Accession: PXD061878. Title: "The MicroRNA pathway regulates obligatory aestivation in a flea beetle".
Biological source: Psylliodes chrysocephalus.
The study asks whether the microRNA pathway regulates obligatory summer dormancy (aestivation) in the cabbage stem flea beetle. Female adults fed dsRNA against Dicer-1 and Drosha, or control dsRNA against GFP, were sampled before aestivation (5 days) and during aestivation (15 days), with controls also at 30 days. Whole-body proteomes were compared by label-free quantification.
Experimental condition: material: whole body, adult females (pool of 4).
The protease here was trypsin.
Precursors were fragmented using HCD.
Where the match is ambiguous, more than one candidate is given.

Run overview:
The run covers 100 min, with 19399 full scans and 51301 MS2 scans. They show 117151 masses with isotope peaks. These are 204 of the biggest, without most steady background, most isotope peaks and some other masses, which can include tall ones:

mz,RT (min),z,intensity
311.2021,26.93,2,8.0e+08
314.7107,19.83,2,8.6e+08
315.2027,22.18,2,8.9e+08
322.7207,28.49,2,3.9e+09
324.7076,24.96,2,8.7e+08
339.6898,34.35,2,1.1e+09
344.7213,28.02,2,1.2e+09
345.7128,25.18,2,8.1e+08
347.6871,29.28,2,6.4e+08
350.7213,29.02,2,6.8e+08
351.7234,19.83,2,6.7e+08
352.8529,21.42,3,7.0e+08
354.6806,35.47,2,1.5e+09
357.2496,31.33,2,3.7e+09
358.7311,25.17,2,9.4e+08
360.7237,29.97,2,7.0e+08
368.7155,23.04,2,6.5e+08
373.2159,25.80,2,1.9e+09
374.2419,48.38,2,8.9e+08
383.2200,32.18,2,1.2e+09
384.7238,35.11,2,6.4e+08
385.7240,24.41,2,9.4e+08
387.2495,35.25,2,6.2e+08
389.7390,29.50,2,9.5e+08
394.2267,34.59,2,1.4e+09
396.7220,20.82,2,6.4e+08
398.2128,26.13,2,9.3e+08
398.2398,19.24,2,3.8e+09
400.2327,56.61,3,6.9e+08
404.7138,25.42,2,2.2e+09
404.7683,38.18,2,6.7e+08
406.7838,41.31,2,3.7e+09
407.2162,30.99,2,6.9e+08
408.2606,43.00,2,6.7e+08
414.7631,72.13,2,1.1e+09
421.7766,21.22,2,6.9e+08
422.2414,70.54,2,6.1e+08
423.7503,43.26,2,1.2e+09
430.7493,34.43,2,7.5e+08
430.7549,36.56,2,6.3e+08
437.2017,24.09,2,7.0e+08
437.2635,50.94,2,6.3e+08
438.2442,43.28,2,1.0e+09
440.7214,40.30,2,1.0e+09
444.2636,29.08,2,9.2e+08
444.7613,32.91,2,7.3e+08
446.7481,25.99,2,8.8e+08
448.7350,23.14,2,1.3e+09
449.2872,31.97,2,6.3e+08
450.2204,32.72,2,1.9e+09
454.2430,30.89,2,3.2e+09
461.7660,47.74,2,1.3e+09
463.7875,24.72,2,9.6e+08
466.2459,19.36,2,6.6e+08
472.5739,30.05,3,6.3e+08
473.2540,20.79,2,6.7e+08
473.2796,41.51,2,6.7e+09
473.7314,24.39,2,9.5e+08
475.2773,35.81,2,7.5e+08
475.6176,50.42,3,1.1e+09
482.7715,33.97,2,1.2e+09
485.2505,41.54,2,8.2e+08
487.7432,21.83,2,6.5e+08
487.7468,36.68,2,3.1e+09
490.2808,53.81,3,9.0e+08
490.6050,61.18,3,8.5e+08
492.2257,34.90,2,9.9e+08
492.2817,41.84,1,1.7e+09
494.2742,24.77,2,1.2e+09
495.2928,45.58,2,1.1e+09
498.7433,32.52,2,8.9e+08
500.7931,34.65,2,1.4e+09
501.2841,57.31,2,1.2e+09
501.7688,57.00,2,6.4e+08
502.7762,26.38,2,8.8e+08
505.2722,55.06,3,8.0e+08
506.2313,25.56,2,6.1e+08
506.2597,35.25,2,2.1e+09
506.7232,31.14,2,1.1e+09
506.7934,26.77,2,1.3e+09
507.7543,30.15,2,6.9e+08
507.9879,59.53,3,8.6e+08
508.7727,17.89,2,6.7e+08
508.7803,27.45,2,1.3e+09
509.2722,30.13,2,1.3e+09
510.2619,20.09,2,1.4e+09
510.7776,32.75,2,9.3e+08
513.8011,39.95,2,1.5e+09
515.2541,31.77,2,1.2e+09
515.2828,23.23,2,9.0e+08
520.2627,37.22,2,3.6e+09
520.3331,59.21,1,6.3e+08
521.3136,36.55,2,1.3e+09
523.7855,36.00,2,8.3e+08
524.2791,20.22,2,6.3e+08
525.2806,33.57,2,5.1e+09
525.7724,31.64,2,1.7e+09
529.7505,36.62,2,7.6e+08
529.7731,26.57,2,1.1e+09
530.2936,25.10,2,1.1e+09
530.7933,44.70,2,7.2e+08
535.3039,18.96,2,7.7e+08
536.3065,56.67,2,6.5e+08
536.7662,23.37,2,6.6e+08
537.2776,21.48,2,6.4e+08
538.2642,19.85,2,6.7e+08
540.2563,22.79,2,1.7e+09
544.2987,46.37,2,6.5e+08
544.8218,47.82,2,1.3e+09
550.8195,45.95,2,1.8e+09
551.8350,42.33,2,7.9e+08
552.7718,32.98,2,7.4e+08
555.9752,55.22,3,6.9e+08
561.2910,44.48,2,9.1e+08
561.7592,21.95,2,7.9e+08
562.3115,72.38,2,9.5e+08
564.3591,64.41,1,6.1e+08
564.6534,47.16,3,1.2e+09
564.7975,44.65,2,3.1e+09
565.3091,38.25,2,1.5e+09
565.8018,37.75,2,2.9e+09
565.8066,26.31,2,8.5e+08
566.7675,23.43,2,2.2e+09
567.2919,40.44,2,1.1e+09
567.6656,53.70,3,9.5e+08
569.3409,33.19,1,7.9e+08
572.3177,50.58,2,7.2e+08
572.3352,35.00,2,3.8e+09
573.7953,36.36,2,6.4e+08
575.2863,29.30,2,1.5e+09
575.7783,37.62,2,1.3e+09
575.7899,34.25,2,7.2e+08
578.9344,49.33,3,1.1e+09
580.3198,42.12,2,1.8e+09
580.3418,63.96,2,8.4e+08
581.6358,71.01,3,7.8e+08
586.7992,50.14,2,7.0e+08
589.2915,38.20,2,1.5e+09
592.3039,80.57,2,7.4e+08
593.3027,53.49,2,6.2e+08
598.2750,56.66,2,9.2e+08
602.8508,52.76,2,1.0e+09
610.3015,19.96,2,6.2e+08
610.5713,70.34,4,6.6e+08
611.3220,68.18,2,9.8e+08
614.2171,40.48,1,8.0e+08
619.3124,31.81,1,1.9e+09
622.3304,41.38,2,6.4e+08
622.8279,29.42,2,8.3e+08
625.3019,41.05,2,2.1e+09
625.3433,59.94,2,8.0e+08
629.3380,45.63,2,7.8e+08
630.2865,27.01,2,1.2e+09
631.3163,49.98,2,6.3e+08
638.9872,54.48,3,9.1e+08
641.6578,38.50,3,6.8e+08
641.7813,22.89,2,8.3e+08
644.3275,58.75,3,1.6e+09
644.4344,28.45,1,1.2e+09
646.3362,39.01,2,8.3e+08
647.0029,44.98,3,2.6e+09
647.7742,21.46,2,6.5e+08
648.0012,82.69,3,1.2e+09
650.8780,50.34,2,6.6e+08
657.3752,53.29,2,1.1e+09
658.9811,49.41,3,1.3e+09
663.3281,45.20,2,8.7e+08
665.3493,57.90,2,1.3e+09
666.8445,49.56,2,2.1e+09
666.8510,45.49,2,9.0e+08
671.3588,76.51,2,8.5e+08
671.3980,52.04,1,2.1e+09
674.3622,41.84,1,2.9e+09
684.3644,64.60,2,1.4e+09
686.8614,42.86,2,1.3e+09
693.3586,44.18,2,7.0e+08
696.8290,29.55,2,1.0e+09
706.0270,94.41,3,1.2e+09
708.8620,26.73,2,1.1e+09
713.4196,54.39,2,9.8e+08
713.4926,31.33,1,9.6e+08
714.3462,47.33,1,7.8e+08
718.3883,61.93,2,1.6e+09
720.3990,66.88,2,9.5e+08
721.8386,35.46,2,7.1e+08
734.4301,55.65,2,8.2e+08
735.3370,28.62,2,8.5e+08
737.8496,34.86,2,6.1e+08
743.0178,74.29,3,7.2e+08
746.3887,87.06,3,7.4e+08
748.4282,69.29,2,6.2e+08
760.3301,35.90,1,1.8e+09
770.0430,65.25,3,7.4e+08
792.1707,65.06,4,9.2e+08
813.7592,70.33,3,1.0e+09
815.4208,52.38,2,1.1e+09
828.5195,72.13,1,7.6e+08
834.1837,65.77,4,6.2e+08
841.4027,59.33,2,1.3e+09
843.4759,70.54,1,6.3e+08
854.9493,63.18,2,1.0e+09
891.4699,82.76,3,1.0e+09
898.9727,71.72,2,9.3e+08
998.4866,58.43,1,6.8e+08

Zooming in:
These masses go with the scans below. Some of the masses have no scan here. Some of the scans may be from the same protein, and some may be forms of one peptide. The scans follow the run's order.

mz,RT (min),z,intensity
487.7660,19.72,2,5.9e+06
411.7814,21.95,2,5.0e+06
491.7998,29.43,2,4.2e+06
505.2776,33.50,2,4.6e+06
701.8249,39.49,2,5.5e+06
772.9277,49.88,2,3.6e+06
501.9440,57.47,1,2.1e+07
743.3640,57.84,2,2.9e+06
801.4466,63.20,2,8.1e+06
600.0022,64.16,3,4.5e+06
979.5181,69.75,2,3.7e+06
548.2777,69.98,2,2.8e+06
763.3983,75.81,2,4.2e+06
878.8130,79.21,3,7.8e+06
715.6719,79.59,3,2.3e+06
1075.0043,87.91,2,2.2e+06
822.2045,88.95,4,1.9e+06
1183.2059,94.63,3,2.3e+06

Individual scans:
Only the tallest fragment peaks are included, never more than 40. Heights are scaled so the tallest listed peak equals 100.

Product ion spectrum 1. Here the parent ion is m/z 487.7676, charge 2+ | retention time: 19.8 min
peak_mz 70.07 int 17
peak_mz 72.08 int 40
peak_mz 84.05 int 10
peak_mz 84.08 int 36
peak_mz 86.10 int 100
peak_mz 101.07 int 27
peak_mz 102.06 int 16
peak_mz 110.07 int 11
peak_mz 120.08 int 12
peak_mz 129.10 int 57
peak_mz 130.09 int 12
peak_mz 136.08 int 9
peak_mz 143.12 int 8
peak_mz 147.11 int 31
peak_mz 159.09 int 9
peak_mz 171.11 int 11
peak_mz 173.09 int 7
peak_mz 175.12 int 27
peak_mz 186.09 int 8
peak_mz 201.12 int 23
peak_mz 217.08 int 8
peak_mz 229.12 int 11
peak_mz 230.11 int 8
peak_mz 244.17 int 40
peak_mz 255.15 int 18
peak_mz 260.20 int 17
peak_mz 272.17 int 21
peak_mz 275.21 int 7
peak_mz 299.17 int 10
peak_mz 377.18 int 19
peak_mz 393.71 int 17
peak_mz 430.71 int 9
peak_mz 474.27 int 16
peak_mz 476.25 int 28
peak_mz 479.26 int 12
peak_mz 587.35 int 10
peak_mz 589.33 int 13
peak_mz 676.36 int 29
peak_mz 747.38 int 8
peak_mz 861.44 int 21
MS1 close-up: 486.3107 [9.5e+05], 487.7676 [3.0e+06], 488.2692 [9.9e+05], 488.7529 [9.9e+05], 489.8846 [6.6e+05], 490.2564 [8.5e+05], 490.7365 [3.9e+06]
Leading candidate: IGQSIVSDR
Assignment confidence: almost certain, 99%
Lower-ranked matches: -
Protein: ABC transporter domain-containing protein (PSYICH_LOCUS3900, A0A9P0CNL7)
What each peak is: [(72.08, "imm. V"), (84.05, "imm. Q-NH3"), (86.10, "imm. L/I"), (101.07, "imm. Q"), (143.12, "a2"), (171.11, "b2"), (175.12, "y1"), (186.09, "internal-GQ"), (201.12, "internal-SI"), (230.11, "y4-NH3²⁺"), (299.17, "b3"), (377.18, "y3"), (393.71, "y7-H2O²⁺"), (476.25, "y4"), (479.26, "prec-NH3²⁺"), (589.33, "y5"), (676.36, "y6"), (861.44, "y8")]

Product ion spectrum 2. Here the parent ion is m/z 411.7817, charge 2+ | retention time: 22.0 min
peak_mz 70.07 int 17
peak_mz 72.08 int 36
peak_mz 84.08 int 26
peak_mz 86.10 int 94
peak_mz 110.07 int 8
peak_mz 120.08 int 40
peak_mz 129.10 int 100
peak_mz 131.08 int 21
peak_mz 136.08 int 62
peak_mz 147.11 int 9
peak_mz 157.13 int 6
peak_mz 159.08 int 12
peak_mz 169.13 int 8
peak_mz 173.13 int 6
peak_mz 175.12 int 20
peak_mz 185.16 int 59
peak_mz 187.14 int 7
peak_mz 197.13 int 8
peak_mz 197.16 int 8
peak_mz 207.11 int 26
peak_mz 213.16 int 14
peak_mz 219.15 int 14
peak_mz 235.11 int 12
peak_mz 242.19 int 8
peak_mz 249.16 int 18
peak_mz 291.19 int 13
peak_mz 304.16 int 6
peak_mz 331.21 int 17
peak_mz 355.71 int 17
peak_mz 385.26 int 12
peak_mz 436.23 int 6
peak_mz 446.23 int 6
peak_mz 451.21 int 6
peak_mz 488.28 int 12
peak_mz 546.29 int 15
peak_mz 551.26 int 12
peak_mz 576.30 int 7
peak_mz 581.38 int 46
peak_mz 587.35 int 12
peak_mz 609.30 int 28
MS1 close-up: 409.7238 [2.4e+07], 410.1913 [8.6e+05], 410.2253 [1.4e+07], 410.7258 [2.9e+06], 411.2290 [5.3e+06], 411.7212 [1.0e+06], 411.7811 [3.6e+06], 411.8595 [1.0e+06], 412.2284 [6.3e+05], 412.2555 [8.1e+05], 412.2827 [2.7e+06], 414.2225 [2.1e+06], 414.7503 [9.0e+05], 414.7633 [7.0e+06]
Leading candidate: no reliable match

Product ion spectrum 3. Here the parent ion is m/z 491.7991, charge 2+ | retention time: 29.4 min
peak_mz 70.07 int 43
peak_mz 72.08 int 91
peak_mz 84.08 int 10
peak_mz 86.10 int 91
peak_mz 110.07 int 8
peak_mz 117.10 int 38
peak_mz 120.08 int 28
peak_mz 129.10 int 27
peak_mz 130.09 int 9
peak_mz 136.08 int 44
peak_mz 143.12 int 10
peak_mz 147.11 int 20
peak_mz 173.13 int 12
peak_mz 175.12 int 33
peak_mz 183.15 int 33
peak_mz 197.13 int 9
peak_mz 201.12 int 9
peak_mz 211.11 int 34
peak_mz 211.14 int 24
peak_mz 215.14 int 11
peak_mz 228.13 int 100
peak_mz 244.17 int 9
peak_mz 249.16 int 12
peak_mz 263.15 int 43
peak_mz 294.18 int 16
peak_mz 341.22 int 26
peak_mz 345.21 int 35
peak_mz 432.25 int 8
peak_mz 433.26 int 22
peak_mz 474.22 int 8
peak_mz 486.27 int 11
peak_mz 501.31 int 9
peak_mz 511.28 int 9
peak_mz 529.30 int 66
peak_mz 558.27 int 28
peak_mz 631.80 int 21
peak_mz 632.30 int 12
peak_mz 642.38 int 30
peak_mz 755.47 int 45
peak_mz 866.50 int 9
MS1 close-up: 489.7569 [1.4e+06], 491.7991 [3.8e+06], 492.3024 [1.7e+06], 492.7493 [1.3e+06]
Leading candidate: VQILPSPTK
Assignment confidence: almost certain, 99%
Lower-ranked matches: -
Protein: ABC transporter domain-containing protein (PSYICH_LOCUS3900, A0A9P0CNL7)
What each peak is: [(70.07, "imm. P"), (72.08, "imm. V"), (84.08, "imm. K-NH3"), (86.10, "imm. L/I"), (129.10, "y1-H2O"), (130.09, "y1-NH3"), (147.11, "y1"), (183.15, "internal-LP-CO"), (211.11, "b2-NH3"), (211.14, "internal-LP"), (228.13, "b2"), (341.22, "b3"), (345.21, "y3"), (432.25, "y4"), (433.26, "y8-H2O²⁺"), (511.28, "y5-H2O"), (529.30, "y5"), (642.38, "y6"), (755.47, "y7"), (866.50, "y8-NH3")]

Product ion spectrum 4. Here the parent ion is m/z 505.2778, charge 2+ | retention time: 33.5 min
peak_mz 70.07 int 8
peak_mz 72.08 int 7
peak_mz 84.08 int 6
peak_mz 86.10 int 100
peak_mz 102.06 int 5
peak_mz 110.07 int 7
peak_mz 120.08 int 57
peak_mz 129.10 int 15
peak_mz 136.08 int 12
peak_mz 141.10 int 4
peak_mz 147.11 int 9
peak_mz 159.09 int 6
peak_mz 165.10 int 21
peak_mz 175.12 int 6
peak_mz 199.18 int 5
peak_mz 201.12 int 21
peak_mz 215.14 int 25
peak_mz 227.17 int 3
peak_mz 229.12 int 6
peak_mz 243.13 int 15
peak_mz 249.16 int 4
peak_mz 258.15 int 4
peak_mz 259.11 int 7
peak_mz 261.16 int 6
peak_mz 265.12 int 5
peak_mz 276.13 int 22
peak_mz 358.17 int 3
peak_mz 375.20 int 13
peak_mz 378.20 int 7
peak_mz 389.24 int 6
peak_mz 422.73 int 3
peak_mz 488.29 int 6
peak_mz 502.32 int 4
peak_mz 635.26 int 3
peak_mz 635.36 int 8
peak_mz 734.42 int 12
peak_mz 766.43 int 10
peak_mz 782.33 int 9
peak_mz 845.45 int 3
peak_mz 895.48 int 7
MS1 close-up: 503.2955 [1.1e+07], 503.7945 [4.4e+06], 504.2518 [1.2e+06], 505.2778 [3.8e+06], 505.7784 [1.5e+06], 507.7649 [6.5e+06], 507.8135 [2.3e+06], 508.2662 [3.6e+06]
Leading candidate: FQVFINNK
Assignment confidence: almost certain, 99%
Lower-ranked matches: -
Protein: Uncharacterized protein (PSYICH_LOCUS6925, A0A9P0CTR1)
What each peak is: [(72.08, "imm. V"), (84.08, "imm. K-NH3"), (86.10, "imm. L/I"), (120.08, "imm. F"), (129.10, "y1-H2O"), (147.11, "y1"), (259.11, "b2-NH3"), (261.16, "y2"), (276.13, "b2"), (358.17, "b3-NH3"), (375.20, "b3"), (488.29, "y4"), (635.36, "b5"), (734.42, "y6"), (845.45, "b7-H2O")]

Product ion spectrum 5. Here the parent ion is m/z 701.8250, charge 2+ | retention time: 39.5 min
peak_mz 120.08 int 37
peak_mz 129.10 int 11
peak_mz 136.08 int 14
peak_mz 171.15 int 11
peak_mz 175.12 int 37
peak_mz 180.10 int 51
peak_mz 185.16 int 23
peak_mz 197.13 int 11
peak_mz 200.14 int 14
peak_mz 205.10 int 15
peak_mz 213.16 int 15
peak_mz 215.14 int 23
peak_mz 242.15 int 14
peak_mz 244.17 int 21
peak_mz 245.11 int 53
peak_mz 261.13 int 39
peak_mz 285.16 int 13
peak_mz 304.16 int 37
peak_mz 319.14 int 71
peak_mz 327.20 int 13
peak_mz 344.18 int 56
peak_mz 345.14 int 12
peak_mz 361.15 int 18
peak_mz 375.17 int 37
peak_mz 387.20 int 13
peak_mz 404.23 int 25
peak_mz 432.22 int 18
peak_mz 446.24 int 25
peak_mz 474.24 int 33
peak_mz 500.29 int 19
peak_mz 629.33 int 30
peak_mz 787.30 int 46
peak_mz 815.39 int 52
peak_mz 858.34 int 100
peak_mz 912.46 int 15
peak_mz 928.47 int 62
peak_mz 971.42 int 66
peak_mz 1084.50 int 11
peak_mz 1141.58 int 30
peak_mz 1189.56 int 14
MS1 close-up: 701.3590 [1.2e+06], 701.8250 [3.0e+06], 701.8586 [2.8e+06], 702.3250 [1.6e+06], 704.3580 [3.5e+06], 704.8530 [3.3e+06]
Leading candidate: FGNLLASC[+57.0215]SYDR
Assignment confidence: almost certain, 99%
Lower-ranked matches: -
Protein: Protein SEC13 homolog (PSYICH_LOCUS279, A0A9P0G2V7)
What each peak is: [(120.08, "imm. F"), (136.08, "imm. Y"), (175.12, "y1"), (205.10, "b2"), (285.16, "internal-GNL"), (319.14, "b3"), (404.23, "a4"), (432.22, "b4"), (787.30, "y6"), (858.34, "y7"), (971.42, "y8"), (1084.50, "y9")]

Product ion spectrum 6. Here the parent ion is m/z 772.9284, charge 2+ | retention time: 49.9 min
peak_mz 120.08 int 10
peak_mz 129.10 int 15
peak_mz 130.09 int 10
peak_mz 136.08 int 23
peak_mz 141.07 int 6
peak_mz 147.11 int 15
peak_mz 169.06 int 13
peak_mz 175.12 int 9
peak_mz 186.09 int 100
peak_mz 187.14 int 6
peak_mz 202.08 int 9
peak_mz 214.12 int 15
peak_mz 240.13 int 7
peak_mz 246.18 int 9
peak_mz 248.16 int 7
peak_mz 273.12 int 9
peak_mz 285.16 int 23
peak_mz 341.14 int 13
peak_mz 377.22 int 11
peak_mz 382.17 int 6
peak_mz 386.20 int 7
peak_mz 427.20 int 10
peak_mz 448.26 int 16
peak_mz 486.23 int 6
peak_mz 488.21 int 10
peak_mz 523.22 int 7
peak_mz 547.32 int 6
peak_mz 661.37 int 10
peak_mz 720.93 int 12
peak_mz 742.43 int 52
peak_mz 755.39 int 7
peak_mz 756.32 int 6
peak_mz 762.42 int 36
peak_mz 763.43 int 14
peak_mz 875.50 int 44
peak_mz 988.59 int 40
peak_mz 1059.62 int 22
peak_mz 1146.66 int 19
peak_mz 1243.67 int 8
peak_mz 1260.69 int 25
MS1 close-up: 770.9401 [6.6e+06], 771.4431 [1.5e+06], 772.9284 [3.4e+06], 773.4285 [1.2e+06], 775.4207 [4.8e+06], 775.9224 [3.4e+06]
Leading candidate: ANVNSALLTNVAMVK
Assignment confidence: almost certain, 99%
Lower-ranked matches: -
Protein: ABC transporter domain-containing protein (PSYICH_LOCUS3900, A0A9P0CNL7)
What each peak is: [(129.10, "y1-H2O"), (130.09, "y1-NH3"), (147.11, "y1"), (169.06, "b2-NH3"), (186.09, "b2"), (202.08, "internal-NS"), (214.12, "internal-NV"), (246.18, "y2"), (273.12, "internal-NSA"), (285.16, "b3"), (377.22, "y3"), (382.17, "b4-NH3"), (386.20, "internal-NSAL"), (448.26, "y4"), (486.23, "b5"), (547.32, "y5"), (661.37, "y6"), (762.42, "y7"), (875.50, "y8"), (988.59, "y9"), (1059.62, "y10"), (1146.66, "y11"), (1243.67, "y12-NH3"), (1260.69, "y12")]

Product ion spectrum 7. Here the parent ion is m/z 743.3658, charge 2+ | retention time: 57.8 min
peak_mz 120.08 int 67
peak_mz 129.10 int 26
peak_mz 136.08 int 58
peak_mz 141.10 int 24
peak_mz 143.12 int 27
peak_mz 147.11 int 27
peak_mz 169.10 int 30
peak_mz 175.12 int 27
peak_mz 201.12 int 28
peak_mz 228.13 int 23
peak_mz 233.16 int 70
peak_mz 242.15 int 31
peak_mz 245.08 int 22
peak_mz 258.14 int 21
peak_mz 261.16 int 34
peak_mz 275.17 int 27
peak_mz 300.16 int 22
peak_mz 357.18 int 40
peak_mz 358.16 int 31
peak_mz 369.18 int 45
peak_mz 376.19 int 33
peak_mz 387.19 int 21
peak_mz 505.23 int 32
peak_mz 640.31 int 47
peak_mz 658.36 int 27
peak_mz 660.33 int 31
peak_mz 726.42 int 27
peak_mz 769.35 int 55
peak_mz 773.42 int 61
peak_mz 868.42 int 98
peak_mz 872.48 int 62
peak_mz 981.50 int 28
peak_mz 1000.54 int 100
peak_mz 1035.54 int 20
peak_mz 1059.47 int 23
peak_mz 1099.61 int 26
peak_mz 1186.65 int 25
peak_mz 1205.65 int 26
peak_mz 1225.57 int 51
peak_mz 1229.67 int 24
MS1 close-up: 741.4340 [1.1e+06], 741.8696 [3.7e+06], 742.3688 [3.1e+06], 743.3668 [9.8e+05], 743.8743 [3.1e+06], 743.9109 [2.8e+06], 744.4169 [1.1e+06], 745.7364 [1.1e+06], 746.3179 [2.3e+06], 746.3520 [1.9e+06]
Leading candidate: FLDEIVEGYSTGR
Assignment confidence: almost certain, 99%
Lower-ranked matches: -
Protein: Uncharacterized protein (PSYICH_LOCUS6925, A0A9P0CTR1)
What each peak is: [(120.08, "imm. F"), (136.08, "imm. Y"), (175.12, "y1"), (233.16, "a2"), (245.08, "internal-DE"), (261.16, "b2"), (358.16, "internal-LDE"), (376.19, "b3"), (505.23, "b4"), (640.31, "y6"), (769.35, "y7"), (868.42, "y8"), (981.50, "y9"), (1225.57, "y11")]

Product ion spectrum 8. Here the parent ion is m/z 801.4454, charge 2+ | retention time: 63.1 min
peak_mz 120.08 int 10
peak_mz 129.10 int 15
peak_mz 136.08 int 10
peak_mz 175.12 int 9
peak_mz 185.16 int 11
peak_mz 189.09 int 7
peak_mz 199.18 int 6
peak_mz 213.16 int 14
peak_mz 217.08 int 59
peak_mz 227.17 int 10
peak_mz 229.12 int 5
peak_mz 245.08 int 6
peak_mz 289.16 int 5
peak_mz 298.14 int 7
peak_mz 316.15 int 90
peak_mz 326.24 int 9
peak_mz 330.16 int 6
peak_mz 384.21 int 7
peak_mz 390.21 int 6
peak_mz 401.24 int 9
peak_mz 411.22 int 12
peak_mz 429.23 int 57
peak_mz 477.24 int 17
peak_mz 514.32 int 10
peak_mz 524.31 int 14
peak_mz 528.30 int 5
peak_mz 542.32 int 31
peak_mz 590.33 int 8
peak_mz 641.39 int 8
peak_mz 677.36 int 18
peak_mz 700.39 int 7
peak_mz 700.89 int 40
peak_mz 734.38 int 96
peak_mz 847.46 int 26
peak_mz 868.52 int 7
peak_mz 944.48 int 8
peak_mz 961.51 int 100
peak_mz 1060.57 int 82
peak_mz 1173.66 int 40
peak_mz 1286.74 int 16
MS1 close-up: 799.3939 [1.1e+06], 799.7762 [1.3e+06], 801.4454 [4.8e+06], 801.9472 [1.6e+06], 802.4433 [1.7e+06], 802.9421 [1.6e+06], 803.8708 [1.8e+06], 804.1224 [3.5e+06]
Leading candidate: SEVLLVNIGSLSTGGR
Assignment confidence: almost certain, 99%
Lower-ranked matches: -
Protein: protein-synthesizing GTPase (PSYICH_LOCUS9084, A0A9P0GA73)
What each peak is: [(175.12, "y1"), (185.16, "internal-VL-CO"), (189.09, "a2"), (199.18, "internal-LL-CO"), (213.16, "internal-VL"), (217.08, "b2"), (227.17, "internal-LL"), (229.12, "internal-EV"), (289.16, "y3"), (298.14, "b3-H2O"), (316.15, "b3"), (326.24, "internal-VLL"), (390.21, "y4"), (401.24, "a4"), (411.22, "b4-H2O"), (429.23, "b4"), (477.24, "y5"), (514.32, "a5"), (524.31, "b5-H2O"), (542.32, "b5"), (590.33, "y6"), (641.39, "b6"), (677.36, "y7"), (734.38, "y8"), (847.46, "y9"), (868.52, "b8"), (944.48, "y10-NH3"), (961.51, "y10"), (1060.57, "y11"), (1173.66, "y12"), (1286.74, "y13")]

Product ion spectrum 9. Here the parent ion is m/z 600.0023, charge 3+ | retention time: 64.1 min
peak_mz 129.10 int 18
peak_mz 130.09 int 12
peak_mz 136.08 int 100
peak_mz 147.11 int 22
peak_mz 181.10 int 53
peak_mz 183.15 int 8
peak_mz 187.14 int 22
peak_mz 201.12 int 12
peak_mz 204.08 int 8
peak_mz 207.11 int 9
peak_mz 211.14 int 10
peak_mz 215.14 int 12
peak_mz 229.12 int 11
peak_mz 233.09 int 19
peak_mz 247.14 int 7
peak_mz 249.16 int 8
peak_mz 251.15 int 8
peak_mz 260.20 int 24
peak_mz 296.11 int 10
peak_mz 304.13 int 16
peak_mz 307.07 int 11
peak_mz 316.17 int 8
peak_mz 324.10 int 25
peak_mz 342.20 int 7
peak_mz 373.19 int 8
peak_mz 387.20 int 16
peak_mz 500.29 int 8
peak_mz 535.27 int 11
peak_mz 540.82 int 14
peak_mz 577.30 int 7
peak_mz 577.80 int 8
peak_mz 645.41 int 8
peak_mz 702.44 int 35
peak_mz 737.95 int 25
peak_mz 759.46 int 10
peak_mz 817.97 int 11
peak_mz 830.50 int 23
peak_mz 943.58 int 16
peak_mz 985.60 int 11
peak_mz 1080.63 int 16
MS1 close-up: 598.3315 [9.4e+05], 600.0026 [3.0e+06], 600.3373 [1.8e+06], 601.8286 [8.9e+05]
Leading candidate: YC[+57.0215]APLLHLAGITVEIK
Assignment confidence: almost certain, 99%
Lower-ranked matches: -
Protein: Acylglycerol kinase, mitochondrial (PSYICH_LOCUS854, A0A9P0G3J8)
What each peak is: [(129.10, "y1-H2O"), (130.09, "y1-NH3"), (136.08, "imm. Y"), (147.11, "y1"), (183.15, "internal-PL-CO"), (187.14, "internal-IT-CO"), (201.12, "internal-TV"), (211.14, "internal-PL"), (215.14, "internal-IT"), (229.12, "internal-VE"), (251.15, "internal-LH"), (260.20, "y2"), (296.11, "a2"), (324.10, "b2"), (342.20, "internal-VEI"), (540.82, "y10²⁺"), (645.41, "internal-PLLHLA"), (702.44, "y6"), (737.95, "y14²⁺"), (759.46, "y7"), (817.97, "y15²⁺"), (830.50, "y8"), (943.58, "y9"), (1080.63, "y10")]

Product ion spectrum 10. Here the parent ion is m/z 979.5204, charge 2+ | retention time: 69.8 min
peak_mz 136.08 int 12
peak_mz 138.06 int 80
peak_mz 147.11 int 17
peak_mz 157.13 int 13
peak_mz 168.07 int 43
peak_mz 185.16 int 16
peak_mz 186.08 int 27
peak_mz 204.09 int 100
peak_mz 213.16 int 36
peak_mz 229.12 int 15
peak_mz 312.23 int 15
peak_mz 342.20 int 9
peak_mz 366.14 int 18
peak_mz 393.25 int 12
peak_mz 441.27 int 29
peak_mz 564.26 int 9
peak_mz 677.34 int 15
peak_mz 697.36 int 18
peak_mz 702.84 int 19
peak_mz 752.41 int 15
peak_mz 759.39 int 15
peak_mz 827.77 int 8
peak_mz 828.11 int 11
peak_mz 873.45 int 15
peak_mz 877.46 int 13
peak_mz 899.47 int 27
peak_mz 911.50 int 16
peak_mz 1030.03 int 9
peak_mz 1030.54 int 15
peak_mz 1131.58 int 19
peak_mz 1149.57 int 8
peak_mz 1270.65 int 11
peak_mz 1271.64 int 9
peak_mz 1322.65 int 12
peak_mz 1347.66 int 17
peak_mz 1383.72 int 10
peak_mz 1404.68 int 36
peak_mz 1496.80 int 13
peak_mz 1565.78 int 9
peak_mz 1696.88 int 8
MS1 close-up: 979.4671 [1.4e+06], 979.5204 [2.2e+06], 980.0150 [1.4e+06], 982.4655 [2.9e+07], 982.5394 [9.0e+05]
Leading candidate: LVVEIGPDHVDYLDFVK
Assignment confidence: almost certain, 99%
Lower-ranked matches: -
Protein: Acylglycerol kinase, mitochondrial (PSYICH_LOCUS854, A0A9P0G3J8)
What each peak is: [(136.08, "imm. Y"), (147.11, "y1"), (185.16, "a2"), (213.16, "b2"), (312.23, "b3"), (342.20, "internal-VEI"), (393.25, "y3"), (441.27, "b4"), (702.84, "y12²⁺"), (759.39, "y13²⁺"), (873.45, "y15²⁺"), (1347.66, "y11"), (1404.68, "y12"), (1565.78, "b14")]

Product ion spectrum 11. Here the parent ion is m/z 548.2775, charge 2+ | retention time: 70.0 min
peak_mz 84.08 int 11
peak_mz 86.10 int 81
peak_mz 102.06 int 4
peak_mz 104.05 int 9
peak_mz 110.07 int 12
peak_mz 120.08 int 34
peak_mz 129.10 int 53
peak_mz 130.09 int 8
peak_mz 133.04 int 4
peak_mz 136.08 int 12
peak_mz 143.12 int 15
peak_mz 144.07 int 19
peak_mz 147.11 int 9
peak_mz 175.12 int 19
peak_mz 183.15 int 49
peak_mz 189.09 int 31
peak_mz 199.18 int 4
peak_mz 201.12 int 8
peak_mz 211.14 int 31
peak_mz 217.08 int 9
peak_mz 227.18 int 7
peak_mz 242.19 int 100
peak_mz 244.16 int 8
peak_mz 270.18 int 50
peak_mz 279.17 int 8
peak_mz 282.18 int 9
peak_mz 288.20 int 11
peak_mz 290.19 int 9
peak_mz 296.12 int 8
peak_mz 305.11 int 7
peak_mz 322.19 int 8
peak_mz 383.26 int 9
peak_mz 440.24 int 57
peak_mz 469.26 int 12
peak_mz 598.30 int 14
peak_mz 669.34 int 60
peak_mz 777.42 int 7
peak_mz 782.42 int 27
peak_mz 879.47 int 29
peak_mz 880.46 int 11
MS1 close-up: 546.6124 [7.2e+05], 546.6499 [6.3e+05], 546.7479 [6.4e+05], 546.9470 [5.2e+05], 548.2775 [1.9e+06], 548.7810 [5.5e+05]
Leading candidate: DTPLAEFFR
Assignment confidence: almost certain, 99%
Lower-ranked matches: -
Protein: Tudor domain-containing protein 7 (PSYICH_LOCUS548, A0A9P0CGF7)
What each peak is: [(86.10, "imm. L/I"), (102.06, "imm. E"), (120.08, "imm. F"), (175.12, "y1"), (183.15, "internal-PL-CO"), (189.09, "a2"), (211.14, "internal-PL"), (217.08, "b2"), (282.18, "internal-PLA"), (296.12, "b3-H2O"), (322.19, "y2"), (440.24, "y7²⁺"), (469.26, "y3"), (598.30, "y4"), (669.34, "y5"), (782.42, "y6"), (879.47, "y7")]

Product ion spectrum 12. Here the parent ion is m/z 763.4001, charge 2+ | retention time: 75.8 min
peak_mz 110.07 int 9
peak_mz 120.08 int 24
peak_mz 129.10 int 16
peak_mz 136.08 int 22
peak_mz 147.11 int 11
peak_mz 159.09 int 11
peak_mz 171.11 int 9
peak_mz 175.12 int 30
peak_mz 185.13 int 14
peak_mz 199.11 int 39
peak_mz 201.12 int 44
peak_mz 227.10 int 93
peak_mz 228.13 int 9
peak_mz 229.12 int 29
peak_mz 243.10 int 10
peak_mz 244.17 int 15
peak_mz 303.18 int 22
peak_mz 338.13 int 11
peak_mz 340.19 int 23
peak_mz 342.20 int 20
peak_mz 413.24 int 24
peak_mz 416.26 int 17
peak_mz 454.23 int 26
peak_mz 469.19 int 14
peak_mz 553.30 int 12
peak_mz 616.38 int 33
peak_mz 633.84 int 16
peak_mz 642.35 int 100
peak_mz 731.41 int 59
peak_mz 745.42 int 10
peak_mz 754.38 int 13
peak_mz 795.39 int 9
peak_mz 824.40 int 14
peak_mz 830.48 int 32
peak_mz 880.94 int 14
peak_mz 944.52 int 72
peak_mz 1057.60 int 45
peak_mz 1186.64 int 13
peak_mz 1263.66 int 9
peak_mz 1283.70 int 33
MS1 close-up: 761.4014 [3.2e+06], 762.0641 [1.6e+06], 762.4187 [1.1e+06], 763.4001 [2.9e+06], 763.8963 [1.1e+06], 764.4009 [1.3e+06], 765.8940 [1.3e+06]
Leading candidate: [+42.0106]-AEPELNVDSLIQR
Assignment confidence: almost certain, 99%
Lower-ranked matches: -
Protein: Serine/threonine-protein phosphatase (PSYICH_LOCUS13092, A0A9P0D7Y9)
What each peak is: [(175.12, "y1"), (199.11, "internal-EP-CO"), (201.12, "internal-SL"), (227.10, "internal-EP"), (228.13, "internal-LN"), (243.10, "b2"), (303.18, "y2"), (340.19, "internal-PEL"), (416.26, "y3"), (454.23, "internal-PELN"), (469.19, "b4"), (553.30, "internal-PELNV"), (616.38, "y5"), (633.84, "y11-NH3²⁺"), (642.35, "y11²⁺"), (731.41, "y6"), (795.39, "b7"), (830.48, "y7"), (944.52, "y8"), (1057.60, "y9"), (1186.64, "y10"), (1283.70, "y11")]

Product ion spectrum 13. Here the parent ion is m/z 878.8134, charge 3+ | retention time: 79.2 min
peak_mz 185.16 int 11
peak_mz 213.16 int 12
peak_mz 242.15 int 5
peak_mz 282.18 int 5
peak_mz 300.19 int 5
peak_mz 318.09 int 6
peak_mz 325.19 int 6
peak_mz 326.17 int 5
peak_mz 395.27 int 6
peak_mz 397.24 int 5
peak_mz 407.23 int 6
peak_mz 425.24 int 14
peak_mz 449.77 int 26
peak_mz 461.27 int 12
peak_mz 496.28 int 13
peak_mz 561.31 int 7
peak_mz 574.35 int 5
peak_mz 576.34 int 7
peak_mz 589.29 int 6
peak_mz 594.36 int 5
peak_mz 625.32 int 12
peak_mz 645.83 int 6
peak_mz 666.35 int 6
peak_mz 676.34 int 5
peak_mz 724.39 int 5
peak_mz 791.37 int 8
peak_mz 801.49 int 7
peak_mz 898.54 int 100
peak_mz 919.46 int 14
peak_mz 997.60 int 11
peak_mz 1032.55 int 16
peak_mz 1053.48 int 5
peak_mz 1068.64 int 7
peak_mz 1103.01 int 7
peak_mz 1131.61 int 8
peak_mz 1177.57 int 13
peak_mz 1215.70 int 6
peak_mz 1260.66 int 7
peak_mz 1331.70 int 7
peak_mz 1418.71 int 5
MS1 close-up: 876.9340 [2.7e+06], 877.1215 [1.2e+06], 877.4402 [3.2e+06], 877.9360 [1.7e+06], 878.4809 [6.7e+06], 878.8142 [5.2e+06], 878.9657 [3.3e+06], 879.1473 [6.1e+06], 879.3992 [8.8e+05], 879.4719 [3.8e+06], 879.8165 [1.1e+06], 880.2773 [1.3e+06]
Leading candidate: IVSLYTEQNELQFAVPGGLIGVGTK at M+1
Assignment confidence: almost certain, 99%
Lower-ranked matches: -
Protein: protein-synthesizing GTPase (PSYICH_LOCUS9084, A0A9P0GA73)
What each peak is: [(185.16, "a2"), (213.16, "b2"), (242.15, "internal-LQ"), (282.18, "b3-H2O"), (300.19, "b3"), (325.19, "internal-AVPG"), (395.27, "b4-H2O"), (449.77, "y10²⁺"), (461.27, "y5"), (574.35, "y6"), (576.34, "b5"), (801.49, "y9"), (898.54, "y10"), (997.60, "y11"), (1068.64, "y12"), (1177.57, "b10"), (1215.70, "y13"), (1260.66, "y24²⁺"), (1418.71, "b12")]

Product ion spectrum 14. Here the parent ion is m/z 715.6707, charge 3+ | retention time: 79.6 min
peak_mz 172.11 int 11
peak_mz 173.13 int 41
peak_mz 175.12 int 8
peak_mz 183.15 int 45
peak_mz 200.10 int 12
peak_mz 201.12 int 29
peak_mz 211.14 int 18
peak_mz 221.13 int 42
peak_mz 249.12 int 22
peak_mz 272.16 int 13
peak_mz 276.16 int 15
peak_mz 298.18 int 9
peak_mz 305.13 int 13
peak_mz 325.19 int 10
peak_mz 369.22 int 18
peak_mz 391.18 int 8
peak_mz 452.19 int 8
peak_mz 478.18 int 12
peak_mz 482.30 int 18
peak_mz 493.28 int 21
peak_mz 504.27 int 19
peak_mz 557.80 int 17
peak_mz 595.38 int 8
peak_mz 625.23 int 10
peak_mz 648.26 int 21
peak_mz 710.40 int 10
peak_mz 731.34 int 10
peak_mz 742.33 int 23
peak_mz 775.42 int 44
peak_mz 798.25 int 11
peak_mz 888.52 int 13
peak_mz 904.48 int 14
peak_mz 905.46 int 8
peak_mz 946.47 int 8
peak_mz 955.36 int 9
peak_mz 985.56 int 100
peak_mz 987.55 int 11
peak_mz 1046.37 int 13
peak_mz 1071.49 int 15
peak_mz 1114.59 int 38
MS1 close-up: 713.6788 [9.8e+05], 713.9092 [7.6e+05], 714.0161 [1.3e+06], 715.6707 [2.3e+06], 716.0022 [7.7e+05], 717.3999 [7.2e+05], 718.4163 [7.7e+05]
Leading candidate: TFTDC[+57.0215]FNC[+57.0215]LPISAIIDEK at M+1
Assignment confidence: highly likely, 95%
Lower-ranked matches: -
Protein: Serine/threonine-protein phosphatase (PSYICH_LOCUS13092, A0A9P0D7Y9)
What each peak is: [(221.13, "a2"), (249.12, "b2"), (272.16, "internal-ISA"), (276.16, "y2"), (298.18, "internal-PIS"), (369.22, "internal-PISA"), (391.18, "y3"), (482.30, "internal-PISAI"), (493.28, "y9²⁺"), (504.27, "y4"), (595.38, "internal-PISAII"), (625.23, "b5"), (775.42, "y7"), (985.56, "y9"), (1046.37, "b8")]

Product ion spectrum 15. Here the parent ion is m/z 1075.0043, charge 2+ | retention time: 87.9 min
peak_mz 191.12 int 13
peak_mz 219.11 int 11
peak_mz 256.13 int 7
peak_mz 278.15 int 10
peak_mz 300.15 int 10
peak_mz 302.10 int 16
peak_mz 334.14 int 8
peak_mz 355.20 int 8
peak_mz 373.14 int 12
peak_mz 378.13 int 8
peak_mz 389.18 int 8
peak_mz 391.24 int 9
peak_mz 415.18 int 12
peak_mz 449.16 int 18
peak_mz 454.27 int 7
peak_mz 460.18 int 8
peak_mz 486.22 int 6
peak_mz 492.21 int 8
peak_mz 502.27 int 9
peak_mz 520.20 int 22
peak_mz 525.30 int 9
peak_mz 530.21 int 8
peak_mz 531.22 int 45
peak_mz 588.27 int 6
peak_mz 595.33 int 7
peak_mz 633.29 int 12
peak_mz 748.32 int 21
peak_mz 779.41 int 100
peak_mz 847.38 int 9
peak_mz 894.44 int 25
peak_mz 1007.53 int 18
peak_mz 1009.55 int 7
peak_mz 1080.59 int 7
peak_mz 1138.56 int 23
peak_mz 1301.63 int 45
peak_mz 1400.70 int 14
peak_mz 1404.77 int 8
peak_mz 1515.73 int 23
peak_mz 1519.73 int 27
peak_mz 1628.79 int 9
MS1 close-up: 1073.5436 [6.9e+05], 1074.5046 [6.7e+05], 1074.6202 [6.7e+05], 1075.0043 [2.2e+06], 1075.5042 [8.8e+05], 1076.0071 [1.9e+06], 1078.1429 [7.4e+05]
Leading candidate: AFDDALDVYMLDPSGFIMK at M+1
Assignment confidence: almost certain, 99%
Lower-ranked matches: -
Protein: Uncharacterized protein (PSYICH_LOCUS6925, A0A9P0CTR1)
What each peak is: [(191.12, "a2"), (219.11, "b2"), (278.15, "y2"), (300.15, "internal-DAL"), (302.10, "internal-DDA"), (334.14, "b3"), (389.18, "internal-PSGF"), (391.24, "y3"), (415.18, "internal-DDAL"), (449.16, "b4"), (492.21, "a5"), (502.27, "internal-PSGFI"), (520.20, "b5"), (595.33, "y5"), (633.29, "b6"), (748.32, "b7"), (779.41, "y7"), (847.38, "b8"), (894.44, "y8"), (1007.53, "y9"), (1138.56, "y10"), (1301.63, "y11"), (1400.70, "y12"), (1515.73, "y13"), (1628.79, "y14")]

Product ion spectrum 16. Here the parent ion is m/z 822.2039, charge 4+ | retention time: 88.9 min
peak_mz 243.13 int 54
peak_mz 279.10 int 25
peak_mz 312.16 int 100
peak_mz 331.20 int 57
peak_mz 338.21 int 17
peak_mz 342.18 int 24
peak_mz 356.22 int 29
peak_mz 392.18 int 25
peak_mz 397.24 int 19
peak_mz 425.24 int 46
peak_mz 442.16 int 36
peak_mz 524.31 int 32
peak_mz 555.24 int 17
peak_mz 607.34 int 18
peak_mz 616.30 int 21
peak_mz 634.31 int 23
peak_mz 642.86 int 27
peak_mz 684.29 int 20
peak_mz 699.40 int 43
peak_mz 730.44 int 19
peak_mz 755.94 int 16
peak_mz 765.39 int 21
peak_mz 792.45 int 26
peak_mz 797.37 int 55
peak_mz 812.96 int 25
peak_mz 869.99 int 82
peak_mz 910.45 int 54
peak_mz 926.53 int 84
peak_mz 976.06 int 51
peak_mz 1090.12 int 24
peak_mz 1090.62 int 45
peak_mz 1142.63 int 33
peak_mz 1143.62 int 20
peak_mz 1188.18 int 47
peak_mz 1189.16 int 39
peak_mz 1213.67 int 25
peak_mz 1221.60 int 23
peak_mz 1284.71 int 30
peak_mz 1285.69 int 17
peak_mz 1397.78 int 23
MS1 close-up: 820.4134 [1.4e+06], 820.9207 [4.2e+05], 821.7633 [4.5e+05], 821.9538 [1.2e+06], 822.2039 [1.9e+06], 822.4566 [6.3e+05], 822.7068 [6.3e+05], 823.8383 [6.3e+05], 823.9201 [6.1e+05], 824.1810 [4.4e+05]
Leading candidate: unknown

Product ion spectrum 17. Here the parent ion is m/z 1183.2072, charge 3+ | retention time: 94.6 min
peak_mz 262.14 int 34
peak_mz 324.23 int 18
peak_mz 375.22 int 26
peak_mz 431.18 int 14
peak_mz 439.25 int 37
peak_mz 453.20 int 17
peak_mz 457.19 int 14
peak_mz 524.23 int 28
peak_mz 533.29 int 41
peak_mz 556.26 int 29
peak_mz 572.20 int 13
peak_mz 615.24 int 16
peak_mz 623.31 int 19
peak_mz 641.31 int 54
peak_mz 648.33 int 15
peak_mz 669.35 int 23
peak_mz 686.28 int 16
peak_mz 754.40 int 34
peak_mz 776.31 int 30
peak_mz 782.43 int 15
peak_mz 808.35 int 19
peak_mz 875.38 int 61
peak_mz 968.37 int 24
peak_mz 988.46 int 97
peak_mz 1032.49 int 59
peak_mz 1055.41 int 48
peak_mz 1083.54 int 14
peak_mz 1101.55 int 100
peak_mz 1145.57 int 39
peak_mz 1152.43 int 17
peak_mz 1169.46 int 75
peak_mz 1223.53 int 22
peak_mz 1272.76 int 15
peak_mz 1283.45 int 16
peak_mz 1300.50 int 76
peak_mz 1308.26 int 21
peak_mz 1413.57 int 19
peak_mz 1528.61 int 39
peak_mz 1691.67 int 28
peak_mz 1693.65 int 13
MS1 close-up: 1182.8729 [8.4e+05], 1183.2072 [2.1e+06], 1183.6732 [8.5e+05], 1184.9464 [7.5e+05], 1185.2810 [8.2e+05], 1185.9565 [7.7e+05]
Leading candidate: none found

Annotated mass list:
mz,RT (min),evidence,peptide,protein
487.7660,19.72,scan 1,IGQSIVSDR,ABC transporter domain-containing protein (A0A9P0CNL7)
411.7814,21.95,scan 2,not assigned,-
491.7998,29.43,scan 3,VQILPSPTK,ABC transporter domain-containing protein (A0A9P0CNL7)
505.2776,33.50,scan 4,FQVFINNK,Uncharacterized protein (A0A9P0CTR1)
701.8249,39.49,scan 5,FGNLLASC[+57.0215]SYDR,Protein SEC13 homolog (A0A9P0G2V7)
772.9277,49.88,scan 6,ANVNSALLTNVAMVK,ABC transporter domain-containing protein (A0A9P0CNL7)
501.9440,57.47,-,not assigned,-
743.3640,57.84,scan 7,FLDEIVEGYSTGR,Uncharacterized protein (A0A9P0CTR1)
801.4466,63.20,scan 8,SEVLLVNIGSLSTGGR,protein-synthesizing GTPase (A0A9P0GA73)
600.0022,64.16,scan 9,YC[+57.0215]APLLHLAGITVEIK,"Acylglycerol kinase, mitochondrial (A0A9P0G3J8)"
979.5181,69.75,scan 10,LVVEIGPDHVDYLDFVK,"Acylglycerol kinase, mitochondrial (A0A9P0G3J8)"
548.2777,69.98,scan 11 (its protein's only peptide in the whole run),DTPLAEFFR,Tudor domain-containing protein 7 (A0A9P0CGF7) (rests on one peptide)
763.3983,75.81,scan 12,[+42.0106]-AEPELNVDSLIQR,Serine/threonine-protein phosphatase (A0A9P0D7Y9)
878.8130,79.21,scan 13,IVSLYTEQNELQFAVPGGLIGVGTK at M+1,protein-synthesizing GTPase (A0A9P0GA73)
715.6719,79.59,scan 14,TFTDC[+57.0215]FNC[+57.0215]LPISAIIDEK at M+1,Serine/threonine-protein phosphatase (A0A9P0D7Y9)
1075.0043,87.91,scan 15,AFDDALDVYMLDPSGFIMK at M+1,Uncharacterized protein (A0A9P0CTR1)
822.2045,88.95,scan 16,not assigned,-
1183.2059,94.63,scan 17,not assigned,-

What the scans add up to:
- Scans 1, 3 and 6: 3 peptides of ABC transporter domain-containing protein (PSYICH_LOCUS3900, A0A9P0CNL7). These scans cover residues 16-24, 141-149 and 374-388 of its 670 residues.
- Scans 4, 7 and 15: 3 peptides of Uncharacterized protein (PSYICH_LOCUS6925, A0A9P0CTR1). These scans cover residues 275-293, 510-522 and 756-763 of its 1751 residues.
- Scans 8 and 13: 2 peptides of protein-synthesizing GTPase (PSYICH_LOCUS9084, A0A9P0GA73). These scans cover residues 319-343 and 402-417 of its 471 residues.
- Scans 9 and 10: 2 peptides of Acylglycerol kinase, mitochondrial (PSYICH_LOCUS854, A0A9P0G3J8). These scans cover residues 86-101 and 342-358 of its 425 residues.
- Scans 12 and 14: 2 peptides of Serine/threonine-protein phosphatase (PSYICH_LOCUS13092, A0A9P0D7Y9). These scans cover residues 2-14 and 150-167 of its 327 residues.